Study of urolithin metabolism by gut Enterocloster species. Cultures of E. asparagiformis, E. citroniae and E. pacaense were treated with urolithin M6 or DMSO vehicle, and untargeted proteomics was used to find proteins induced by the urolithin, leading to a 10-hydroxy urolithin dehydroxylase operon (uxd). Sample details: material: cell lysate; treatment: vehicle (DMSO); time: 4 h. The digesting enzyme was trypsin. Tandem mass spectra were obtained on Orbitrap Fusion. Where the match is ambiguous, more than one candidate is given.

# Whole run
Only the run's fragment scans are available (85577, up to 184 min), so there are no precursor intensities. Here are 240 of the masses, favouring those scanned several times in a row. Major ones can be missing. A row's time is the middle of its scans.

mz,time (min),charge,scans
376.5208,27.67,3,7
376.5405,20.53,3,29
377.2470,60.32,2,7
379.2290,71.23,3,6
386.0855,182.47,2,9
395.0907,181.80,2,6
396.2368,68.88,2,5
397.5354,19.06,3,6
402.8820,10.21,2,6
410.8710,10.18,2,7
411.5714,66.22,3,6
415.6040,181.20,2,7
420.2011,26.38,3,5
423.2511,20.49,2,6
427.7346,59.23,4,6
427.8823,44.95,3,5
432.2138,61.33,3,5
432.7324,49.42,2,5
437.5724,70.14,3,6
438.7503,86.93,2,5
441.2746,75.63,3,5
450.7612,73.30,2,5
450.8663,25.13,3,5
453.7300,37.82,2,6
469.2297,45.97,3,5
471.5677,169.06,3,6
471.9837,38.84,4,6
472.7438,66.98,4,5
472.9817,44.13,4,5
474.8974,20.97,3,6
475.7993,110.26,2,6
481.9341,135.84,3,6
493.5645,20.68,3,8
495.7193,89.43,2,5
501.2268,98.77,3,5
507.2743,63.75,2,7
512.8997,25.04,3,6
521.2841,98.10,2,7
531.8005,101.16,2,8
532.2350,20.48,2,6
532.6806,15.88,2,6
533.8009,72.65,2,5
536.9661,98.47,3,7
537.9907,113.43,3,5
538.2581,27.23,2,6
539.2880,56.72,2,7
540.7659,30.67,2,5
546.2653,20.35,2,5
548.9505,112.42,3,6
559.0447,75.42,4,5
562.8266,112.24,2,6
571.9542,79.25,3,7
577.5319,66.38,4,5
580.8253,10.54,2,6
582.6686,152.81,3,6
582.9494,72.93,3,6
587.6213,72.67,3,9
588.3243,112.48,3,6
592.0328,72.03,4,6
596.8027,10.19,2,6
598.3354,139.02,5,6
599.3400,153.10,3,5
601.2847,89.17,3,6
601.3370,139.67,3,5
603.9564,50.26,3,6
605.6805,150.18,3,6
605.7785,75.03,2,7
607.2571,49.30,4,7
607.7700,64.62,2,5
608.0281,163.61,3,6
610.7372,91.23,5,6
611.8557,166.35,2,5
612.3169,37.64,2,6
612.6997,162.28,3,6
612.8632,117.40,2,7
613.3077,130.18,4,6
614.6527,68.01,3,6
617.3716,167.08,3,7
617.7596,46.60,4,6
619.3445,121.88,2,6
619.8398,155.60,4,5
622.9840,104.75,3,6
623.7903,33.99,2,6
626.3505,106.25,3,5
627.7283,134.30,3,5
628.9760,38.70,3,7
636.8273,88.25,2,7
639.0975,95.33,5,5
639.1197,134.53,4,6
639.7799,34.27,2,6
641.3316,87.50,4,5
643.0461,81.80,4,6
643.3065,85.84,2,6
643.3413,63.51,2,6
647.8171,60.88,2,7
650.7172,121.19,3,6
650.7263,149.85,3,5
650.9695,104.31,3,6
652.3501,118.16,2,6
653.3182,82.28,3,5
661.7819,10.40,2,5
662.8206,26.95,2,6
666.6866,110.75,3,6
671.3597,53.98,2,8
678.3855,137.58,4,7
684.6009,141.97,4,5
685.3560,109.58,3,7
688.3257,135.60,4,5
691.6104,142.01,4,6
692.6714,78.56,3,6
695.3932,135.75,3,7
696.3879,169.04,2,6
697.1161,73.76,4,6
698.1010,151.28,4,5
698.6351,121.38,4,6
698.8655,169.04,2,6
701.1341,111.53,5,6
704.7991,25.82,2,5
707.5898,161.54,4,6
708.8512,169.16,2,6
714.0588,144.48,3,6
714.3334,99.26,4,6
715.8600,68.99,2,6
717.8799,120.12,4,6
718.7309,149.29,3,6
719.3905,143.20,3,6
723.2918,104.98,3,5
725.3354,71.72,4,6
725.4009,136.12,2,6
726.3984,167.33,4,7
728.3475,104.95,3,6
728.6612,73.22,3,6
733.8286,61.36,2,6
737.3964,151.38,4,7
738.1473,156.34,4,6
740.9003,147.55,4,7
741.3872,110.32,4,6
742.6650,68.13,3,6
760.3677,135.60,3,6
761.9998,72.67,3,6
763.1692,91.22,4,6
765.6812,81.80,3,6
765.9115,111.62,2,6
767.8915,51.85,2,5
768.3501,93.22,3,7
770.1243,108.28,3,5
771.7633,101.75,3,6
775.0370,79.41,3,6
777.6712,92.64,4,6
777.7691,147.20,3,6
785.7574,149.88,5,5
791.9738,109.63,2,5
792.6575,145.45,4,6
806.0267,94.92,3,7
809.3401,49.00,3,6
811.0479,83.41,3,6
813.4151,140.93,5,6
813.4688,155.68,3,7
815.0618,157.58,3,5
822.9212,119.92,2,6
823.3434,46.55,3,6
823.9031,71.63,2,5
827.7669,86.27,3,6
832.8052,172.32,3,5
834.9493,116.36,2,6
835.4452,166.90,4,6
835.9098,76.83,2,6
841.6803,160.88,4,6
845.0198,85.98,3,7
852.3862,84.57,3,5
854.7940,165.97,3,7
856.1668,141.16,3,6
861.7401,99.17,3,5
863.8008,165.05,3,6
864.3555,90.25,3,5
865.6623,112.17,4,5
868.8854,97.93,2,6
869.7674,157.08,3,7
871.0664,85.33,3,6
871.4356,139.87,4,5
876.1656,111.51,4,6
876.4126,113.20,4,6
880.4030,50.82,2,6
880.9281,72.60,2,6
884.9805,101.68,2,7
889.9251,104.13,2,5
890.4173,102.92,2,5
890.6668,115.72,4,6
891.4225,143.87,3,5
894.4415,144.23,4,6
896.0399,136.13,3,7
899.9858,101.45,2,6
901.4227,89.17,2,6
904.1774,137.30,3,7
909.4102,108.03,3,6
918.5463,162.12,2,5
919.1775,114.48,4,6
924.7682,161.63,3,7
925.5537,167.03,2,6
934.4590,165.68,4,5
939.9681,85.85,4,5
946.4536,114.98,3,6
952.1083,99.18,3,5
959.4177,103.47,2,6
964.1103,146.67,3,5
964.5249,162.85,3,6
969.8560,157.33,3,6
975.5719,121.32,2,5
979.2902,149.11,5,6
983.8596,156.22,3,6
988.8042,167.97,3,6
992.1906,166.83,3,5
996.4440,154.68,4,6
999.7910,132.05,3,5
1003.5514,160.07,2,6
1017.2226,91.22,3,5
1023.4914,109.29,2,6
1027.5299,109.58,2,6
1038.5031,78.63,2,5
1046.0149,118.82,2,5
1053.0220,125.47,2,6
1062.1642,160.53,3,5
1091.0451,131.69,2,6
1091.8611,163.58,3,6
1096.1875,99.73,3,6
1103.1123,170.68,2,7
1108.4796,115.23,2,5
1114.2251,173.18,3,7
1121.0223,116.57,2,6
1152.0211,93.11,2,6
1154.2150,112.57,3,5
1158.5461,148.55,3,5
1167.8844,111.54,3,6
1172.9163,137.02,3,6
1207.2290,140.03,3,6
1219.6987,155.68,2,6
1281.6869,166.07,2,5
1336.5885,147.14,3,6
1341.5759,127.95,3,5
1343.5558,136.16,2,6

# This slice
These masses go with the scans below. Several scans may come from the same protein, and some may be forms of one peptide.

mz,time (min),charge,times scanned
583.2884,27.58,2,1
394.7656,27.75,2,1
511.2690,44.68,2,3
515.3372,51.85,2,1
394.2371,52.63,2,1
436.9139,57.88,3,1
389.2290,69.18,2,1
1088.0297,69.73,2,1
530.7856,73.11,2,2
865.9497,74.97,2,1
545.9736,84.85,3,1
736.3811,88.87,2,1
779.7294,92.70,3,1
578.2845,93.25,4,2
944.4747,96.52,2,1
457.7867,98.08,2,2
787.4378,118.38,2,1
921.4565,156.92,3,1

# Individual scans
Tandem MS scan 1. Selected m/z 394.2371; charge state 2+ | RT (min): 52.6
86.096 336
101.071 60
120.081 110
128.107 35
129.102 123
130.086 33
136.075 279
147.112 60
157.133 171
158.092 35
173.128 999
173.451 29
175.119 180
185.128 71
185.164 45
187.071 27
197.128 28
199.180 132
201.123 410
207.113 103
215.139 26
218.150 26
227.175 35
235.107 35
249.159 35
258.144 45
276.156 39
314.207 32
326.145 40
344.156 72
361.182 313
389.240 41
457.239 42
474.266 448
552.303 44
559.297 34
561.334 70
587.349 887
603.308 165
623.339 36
Fragment annotation: 86.096 imm L/I, 158.092 y1-NH3, 173.128 a2, 175.119 y1, 187.071 int GE, 199.180 int II-CO, 201.123 b2, 227.175 int II, 314.207 b3, 344.156 y3-NH3, 361.182 y3, 457.239 y4-NH3, 474.266 y4, 587.349 y5
Possible sequences:
1. TVIIGER	95%

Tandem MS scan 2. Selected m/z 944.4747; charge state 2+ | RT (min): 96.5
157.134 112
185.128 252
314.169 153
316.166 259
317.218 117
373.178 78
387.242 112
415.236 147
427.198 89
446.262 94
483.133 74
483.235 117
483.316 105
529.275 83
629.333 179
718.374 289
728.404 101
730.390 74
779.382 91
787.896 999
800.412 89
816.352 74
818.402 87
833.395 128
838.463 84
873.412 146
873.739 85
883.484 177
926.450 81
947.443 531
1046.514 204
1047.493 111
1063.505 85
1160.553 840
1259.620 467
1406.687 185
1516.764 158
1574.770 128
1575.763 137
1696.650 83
Fragment annotation: 157.134 a2, 185.128 b2, 314.169 b3, 316.166 int PAF, 317.218 y3, 415.236 int PAFV, 446.262 y4, 529.275 int PAFVN, 629.333 b6, 718.374 y7, 728.404 b7, 779.382 y15-NH3^2, 787.896 y15^2, 833.395 y8, 947.443 y9, 1046.514 y10, 1160.553 y11, 1259.620 y12, 1406.687 y13, 1574.770 y15, 1575.763 y15+i
Possible sequences:
1. LAEPAFVNVNDGTNEGLK	99%

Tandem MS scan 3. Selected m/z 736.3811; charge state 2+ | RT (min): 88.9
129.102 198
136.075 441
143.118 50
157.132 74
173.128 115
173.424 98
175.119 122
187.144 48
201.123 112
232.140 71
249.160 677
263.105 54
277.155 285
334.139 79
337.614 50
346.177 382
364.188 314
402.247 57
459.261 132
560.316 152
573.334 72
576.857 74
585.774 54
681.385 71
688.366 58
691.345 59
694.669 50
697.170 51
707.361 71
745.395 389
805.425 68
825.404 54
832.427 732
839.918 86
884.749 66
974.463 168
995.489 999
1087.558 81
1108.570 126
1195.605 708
Fragment annotation: 136.075 imm Y, 173.128 int IS-CO, 175.119 y1, 201.123 int IS, 232.140 y2, 249.160 a2, 277.155 b2, 346.177 b3-H2O, 364.188 b3, 402.247 y4, 459.261 b4-H2O, 560.316 y6, 688.366 y7, 745.395 y8, 832.427 y9, 995.489 y10, 1108.570 y11, 1195.605 y12
Possible sequences:
1. YISIYSGQASGLGR	99%

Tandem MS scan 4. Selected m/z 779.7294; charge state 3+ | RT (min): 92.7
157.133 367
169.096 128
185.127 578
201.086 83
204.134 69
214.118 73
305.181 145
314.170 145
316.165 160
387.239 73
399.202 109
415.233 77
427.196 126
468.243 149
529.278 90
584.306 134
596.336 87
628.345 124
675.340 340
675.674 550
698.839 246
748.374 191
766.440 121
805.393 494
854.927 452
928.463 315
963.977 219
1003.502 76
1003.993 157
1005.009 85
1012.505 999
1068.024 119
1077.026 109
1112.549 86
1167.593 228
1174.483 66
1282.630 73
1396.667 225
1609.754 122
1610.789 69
Relative to scan 2, this peptide measures about 449.23 Da heavier. Shared peaks include scan 2's b2 and b3. Moved by the same mass: scan 2's y3 to 766.440 (y7 here), y7 to 1167.593 (y11 here), y8 to 1282.630 (y12 here), y9 to 1396.667 (y13 here), y11 to 1609.754 (y15 here).
Fragment annotation: 157.133 a2, 169.096 int PA, 185.127 b2, 201.086 int AE, 204.134 y2, 214.118 int VN, 305.181 y3, 314.170 b3, 316.165 int PAF, 415.233 int PAFV, 468.243 y4, 529.278 int PAFVN, 584.306 y11^2, 596.336 y5, 628.345 int PAFVNV, 675.340 y19^3, 675.674 y19^3+i, 698.839 y13^2, 748.374 y14^2, 766.440 y7, 805.393 y15^2, 854.927 y16^2, 928.463 y17^2, 963.977 y18^2, 1003.502 y19-H2O^2, 1003.993 y19-NH3^2, 1012.505 y19^2, 1068.024 y20-H2O^2, 1077.026 y20^2, 1112.549 y21^2, 1167.593 y11, 1282.630 y12, 1396.667 y13, 1609.754 y15
Possible sequences:
1. LAEPAFVNVNDGTNEGLKYTGK	99%

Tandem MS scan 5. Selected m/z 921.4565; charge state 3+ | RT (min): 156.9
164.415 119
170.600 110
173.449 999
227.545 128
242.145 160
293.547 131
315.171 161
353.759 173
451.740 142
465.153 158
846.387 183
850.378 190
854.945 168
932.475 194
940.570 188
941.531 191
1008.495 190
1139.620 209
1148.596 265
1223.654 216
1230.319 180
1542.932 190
Fragment annotation: none
Possible sequences: unidentified

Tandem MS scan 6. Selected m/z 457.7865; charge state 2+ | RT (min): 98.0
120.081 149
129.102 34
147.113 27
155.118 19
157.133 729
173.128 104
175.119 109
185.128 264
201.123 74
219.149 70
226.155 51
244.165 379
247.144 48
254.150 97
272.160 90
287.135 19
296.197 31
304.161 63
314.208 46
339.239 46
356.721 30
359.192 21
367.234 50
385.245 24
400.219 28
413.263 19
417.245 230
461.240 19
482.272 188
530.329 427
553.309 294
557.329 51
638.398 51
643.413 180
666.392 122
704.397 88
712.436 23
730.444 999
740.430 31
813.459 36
Fragment annotation: 157.133 a2, 173.128 int LS-CO, 175.119 y1, 185.128 b2, 201.123 int LS, 244.165 a3, 254.150 b3-H2O, 272.160 b3, 287.135 y2-NH3, 296.197 int LSL-H2O, 304.161 y2, 314.208 int LSL, 356.721 y6-H2O^2, 367.234 b4-H2O, 385.245 b4, 400.219 y3-NH3, 413.263 y7-H2O^2, 417.245 y3, 530.329 y4, 643.413 y5, 712.436 y6-H2O, 730.444 y6
Possible sequences:
1. ALSLLLER	99%
Probable second peptide in the scan: RLPDAIFVVDPK, charge 3, m/z 457.27; its peaks: 147.113 y1, 359.192 y3, 482.272 b4, 553.309 b5, 557.329 y5, 666.392 b6, 704.397 y6, 813.459 b7

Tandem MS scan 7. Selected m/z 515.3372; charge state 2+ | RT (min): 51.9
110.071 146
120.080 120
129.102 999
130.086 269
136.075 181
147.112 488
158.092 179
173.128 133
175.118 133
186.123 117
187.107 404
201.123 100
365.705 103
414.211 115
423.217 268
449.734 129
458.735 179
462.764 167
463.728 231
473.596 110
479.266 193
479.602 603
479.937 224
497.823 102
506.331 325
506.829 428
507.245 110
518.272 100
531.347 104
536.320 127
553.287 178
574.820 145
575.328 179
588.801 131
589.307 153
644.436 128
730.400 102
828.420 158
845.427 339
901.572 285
Fragment annotation: 129.102 y1-H2O, 130.086 y1-NH3, 147.112 y1, 186.123 b2, 506.331 prec-H2O^2, 506.829 prec-NH3^2, 531.347 y5, 644.436 y6, 901.572 y9
Possible sequences:
1. KGTVILATVK	85%

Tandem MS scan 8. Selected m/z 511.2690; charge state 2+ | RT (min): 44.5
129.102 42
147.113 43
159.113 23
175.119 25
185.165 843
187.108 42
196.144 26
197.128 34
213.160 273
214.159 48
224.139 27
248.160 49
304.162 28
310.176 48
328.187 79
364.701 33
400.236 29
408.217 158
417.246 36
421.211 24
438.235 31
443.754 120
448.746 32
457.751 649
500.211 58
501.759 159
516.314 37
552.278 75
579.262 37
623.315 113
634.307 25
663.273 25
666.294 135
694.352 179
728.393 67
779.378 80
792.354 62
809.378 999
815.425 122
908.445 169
Fragment annotation: 129.102 y1-H2O, 147.113 y1, 185.165 a2, 213.160 b2, 310.176 y2, 328.187 b3, 421.211 y3-NH3, 438.235 y3, 552.278 y4, 623.315 y5, 694.352 y6, 792.354 y7-NH3, 809.378 y7, 908.445 y8
Possible sequences:
1. IVDAANQYK	99%

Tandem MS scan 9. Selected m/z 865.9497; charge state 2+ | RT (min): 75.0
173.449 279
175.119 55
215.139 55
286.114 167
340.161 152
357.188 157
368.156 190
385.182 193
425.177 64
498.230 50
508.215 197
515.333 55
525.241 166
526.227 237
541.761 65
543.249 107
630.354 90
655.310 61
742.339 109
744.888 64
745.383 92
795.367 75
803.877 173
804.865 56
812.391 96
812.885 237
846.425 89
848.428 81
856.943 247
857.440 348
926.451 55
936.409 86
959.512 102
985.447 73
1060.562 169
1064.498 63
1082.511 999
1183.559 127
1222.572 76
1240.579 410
Fragment annotation: 175.119 y1, 215.139 a2, 515.333 y4, 543.249 b5, 630.354 y5, 744.888 y13^2, 745.383 y6, 846.425 y7, 856.943 prec-H2O^2, 857.440 prec-NH3^2, 959.512 y8, 1060.562 y9
Possible sequences:
1. EIEGNKTLTDDLVQR	99%

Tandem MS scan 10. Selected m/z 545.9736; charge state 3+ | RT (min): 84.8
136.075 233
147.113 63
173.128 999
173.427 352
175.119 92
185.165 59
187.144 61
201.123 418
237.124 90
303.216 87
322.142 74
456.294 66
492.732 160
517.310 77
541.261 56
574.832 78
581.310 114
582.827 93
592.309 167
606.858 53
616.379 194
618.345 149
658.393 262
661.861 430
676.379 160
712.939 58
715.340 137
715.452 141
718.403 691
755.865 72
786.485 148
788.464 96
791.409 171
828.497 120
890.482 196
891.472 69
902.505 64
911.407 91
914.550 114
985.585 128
Fragment annotation: 136.075 imm Y, 147.113 y1, 173.128 a2, 201.123 b2, 303.216 y2, 322.142 int SYA, 517.310 y4, 574.832 y10^2, 616.379 y5, 618.345 y11^2, 661.861 y12^2, 715.452 y6, 718.403 y13^2, 786.485 y7, 914.550 y8, 985.585 y9
Possible sequences:
1. TVISSYAQAVVVDRK	99%

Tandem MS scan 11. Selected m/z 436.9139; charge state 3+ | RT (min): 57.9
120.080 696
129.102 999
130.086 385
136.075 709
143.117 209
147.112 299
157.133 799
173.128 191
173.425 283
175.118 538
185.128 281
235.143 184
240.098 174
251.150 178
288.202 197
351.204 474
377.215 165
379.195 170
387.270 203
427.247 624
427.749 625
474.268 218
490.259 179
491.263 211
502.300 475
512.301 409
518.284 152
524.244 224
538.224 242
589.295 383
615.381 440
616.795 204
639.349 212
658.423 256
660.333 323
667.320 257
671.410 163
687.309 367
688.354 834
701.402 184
Fragment annotation: 129.102 y1-H2O, 130.086 y1-NH3, 147.112 y1, 512.301 y9^2, 538.224 b5, 658.423 y6
Possible sequences:
1. GDIHDIGKNIVK	90%

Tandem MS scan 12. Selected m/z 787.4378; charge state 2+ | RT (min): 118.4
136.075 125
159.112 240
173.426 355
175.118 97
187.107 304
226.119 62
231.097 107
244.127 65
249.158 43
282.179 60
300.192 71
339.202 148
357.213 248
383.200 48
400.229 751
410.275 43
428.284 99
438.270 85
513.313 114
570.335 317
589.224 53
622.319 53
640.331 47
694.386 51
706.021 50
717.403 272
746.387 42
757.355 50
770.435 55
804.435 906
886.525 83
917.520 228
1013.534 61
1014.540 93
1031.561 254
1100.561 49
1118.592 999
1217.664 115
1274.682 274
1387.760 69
Fragment annotation: 159.112 a2, 175.118 y1, 187.107 b2, 226.119 int PQ, 244.127 int GVS, 282.179 b3-H2O, 300.192 b3, 339.202 b4-H2O, 357.213 b4, 383.200 y3-NH3, 400.229 y3, 438.270 b5-H2O, 513.313 y4, 570.335 y5, 640.331 b7-NH3, 694.386 y13^2, 717.403 y6, 770.435 b8, 804.435 y7, 917.520 y8, 1014.540 y9-NH3, 1031.561 y9, 1118.592 y10, 1217.664 y11, 1274.682 y12, 1387.760 y13
Possible sequences:
1. SVLGVSNISFGLPQR	99%

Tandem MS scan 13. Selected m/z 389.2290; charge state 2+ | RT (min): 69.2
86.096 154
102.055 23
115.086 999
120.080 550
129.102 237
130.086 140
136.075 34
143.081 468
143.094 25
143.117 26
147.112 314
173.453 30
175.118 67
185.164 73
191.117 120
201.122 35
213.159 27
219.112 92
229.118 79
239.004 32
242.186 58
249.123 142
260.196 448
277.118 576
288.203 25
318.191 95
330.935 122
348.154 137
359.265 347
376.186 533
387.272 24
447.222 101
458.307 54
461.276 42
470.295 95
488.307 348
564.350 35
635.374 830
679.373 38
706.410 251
Fragment annotation: 86.096 imm L/I, 102.055 imm E, 115.086 a2, 120.080 imm F, 129.102 y1-H2O, 130.086 y1-NH3, 143.081 b2, 147.112 y1, 185.164 int VI-CO, 191.117 int AF-CO, 201.122 int EV-CO, 213.159 int VI, 219.112 int AF, 229.118 int EV, 242.186 y2-H2O, 249.123 int FE-CO, 260.196 y2, 277.118 int FE, 318.191 y5^2, 348.154 int AFE, 359.265 y3, 376.186 int FEV, 447.222 int AFEV, 470.295 y4-H2O, 488.307 y4, 635.374 y5, 706.410 y6
Possible sequences:
1. AAFEVIK	99%

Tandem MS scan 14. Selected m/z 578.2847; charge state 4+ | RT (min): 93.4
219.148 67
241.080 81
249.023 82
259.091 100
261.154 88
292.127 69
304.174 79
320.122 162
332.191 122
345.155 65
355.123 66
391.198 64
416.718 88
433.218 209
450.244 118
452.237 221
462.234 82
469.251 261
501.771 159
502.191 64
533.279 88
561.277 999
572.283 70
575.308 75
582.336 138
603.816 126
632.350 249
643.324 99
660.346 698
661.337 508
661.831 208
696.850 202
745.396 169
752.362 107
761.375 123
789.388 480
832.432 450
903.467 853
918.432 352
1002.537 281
Fragment annotation: none
Possible sequences: no peptide assigned

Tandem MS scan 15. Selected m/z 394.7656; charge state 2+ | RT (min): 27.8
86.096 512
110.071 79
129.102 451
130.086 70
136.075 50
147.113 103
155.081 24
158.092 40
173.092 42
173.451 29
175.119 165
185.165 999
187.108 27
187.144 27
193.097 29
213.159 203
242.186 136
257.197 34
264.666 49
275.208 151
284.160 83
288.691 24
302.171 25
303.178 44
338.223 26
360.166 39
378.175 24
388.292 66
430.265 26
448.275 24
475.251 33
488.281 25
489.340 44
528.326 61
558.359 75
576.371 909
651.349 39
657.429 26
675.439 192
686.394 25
Fragment annotation: 86.096 imm L/I, 129.102 y1-H2O, 130.086 y1-NH3, 147.113 y1, 185.165 a2, 187.108 int VS, 213.159 b2, 242.186 int LK, 257.197 y2-H2O, 275.208 y2, 284.160 int STL-H2O, 288.691 y5^2, 302.171 int STL, 338.223 y6^2, 388.292 y3, 430.265 int STLK, 489.340 y4, 558.359 y5-H2O, 576.371 y5, 657.429 y6-H2O, 675.439 y6
Possible sequences:
1. LVSTLKK	99%

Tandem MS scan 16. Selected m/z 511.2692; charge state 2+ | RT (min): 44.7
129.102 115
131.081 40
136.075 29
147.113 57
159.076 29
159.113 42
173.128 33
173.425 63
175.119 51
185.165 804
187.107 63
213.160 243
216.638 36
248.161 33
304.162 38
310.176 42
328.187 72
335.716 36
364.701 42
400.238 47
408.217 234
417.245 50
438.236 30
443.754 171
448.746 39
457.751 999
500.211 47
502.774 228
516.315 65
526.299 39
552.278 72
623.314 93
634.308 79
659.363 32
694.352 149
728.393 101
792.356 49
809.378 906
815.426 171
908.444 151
The same precursor as scan 8 and at about the same time. Recurring here: scan 8's y1, y2, y3, y4, y5, y6, y7 and y8.
Fragment annotation: 129.102 y1-H2O, 136.075 imm Y, 147.113 y1, 185.165 a2, 213.160 b2, 310.176 y2, 328.187 b3, 438.236 y3, 552.278 y4, 623.314 y5, 694.352 y6, 792.356 y7-NH3, 809.378 y7, 908.444 y8
Possible sequences:
1. IVDAANQYK	99%

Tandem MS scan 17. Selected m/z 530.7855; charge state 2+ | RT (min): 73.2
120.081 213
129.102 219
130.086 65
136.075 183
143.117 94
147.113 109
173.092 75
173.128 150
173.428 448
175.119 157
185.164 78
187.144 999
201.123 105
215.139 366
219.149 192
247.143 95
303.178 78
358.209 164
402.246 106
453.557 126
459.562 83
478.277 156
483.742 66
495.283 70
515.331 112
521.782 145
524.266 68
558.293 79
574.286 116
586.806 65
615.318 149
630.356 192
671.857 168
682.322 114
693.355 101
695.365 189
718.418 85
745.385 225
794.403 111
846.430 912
Relative to scan 9, this peptide measures about 670.33 Da lighter. Recurring here: that scan's y1, y4, y5, y6 and y7.
Fragment annotation: 175.119 y1, 187.144 a2, 215.139 b2, 303.178 y2, 402.246 y3, 515.331 y4, 521.782 prec-H2O^2, 630.356 y5, 745.385 y6, 846.430 y7
Possible sequences:
1. TLTDDLVQR	99%

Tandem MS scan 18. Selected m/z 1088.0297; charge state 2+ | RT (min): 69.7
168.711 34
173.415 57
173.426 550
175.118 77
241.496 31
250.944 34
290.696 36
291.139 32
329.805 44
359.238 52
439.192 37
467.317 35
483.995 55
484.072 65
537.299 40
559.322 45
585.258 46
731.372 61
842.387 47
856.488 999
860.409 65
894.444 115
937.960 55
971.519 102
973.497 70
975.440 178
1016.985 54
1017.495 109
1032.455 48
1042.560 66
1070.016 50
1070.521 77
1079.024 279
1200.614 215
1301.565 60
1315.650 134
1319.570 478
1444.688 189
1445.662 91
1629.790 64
Fragment annotation: none
Possible sequences: none found

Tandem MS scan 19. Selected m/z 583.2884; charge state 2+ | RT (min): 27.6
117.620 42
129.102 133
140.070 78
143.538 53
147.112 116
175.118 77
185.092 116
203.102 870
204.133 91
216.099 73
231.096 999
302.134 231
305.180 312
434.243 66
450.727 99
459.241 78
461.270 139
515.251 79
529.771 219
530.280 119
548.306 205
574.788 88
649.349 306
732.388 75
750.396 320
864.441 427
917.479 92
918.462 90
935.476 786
Fragment annotation: 129.102 y1-H2O, 147.112 y1, 203.102 a2, 204.133 y2, 216.099 int NT, 231.096 b2, 302.134 b3, 305.180 y3, 461.270 y5, 548.306 y6, 649.349 y7, 732.388 y8-H2O, 750.396 y8, 864.441 y9, 935.476 y10
Possible sequences:
1. TEANTTSGVTGK	99%

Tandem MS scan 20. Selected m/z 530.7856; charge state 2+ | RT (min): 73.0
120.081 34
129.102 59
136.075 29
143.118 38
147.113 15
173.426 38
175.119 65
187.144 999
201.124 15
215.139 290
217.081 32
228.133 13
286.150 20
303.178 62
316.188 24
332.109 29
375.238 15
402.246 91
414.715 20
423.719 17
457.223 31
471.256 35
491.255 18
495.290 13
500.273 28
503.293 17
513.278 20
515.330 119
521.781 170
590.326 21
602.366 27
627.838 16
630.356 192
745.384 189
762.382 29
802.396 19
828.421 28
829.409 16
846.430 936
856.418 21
Same precursor as scan 17 and at about the same time. The peaks in common include that scan's b2, y1, y2, y3, y4, y5, y6 and y7.
Fragment annotation: 175.119 y1, 187.144 a2, 215.139 b2, 217.081 int TD, 228.133 int VQ, 286.150 y2-NH3, 303.178 y2, 316.188 b3, 332.109 int TDD, 402.246 y3, 414.715 y7-H2O^2, 423.719 y7^2, 471.256 y8-H2O^2, 515.330 y4, 521.781 prec-H2O^2, 630.356 y5, 745.384 y6, 828.421 y7-H2O, 829.409 y7-NH3, 846.430 y7
Possible sequences:
1. TLTDDLVQR	99%

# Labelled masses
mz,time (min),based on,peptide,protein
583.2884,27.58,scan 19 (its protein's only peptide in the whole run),TEANTTSGVTGK,NlpC/P60 family protein (C0CVD3) (rests on one peptide)
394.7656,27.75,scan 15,LVSTLKK,atpA
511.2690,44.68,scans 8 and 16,IVDAANQYK,atpA
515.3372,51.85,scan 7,KGTVILATVK,Methionine synthase (A0ABV2FTS0)
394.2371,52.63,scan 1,TVIIGER,Methionine synthase (A0ABV2FTS0)
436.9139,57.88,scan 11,GDIHDIGKNIVK,Methionine synthase (A0ABV2FTS0)
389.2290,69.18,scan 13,AAFEVIK,Methionine synthase (A0ABV2FTS0)
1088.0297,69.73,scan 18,not assigned,-
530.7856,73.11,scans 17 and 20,TLTDDLVQR,atpA
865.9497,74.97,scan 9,EIEGNKTLTDDLVQR,atpA
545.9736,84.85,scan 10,TVISSYAQAVVVDRK,Methionine synthase (A0ABV2FTS0)
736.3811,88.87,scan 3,YISIYSGQASGLGR,Methionine synthase (A0ABV2FTS0)
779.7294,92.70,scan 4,LAEPAFVNVNDGTNEGLKYTGK,Glutamine amidotransferase domain-containing protein (C0DBW7)
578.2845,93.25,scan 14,not assigned,-
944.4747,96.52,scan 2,LAEPAFVNVNDGTNEGLK,Glutamine amidotransferase domain-containing protein (C0DBW7)
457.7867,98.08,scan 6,ALSLLLER,atpA
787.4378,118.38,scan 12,SVLGVSNISFGLPQR,Methionine synthase (A0ABV2FTS0)
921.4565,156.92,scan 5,not assigned,-

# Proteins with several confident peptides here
- Scans 1, 3, 7, 10, 11, 12 and 13: 7 peptides of Methionine synthase (ABID13_001025, A0ABV2FTS0, Enterocloster citroniae). These scans cover residues 303-324, 509-523, 571-584, 681-687 and 700-721 of its 821 residues.
- Scans 2 and 4: 2 peptides of Glutamine amidotransferase domain-containing protein (CLOSTASPAR_06774, C0DBW7, [Clostridium] asparagiforme). These scans cover residues 40-61 of its 94 residues.
- Scans 6, 8, 9, 15, 16, 17 and 20: 5 peptides of ATP synthase subunit alpha (atpA, A0ABV1DG61, Enterocloster hominis). These scans cover residues 210-216, 274-281 and 476-499 of its 502 residues.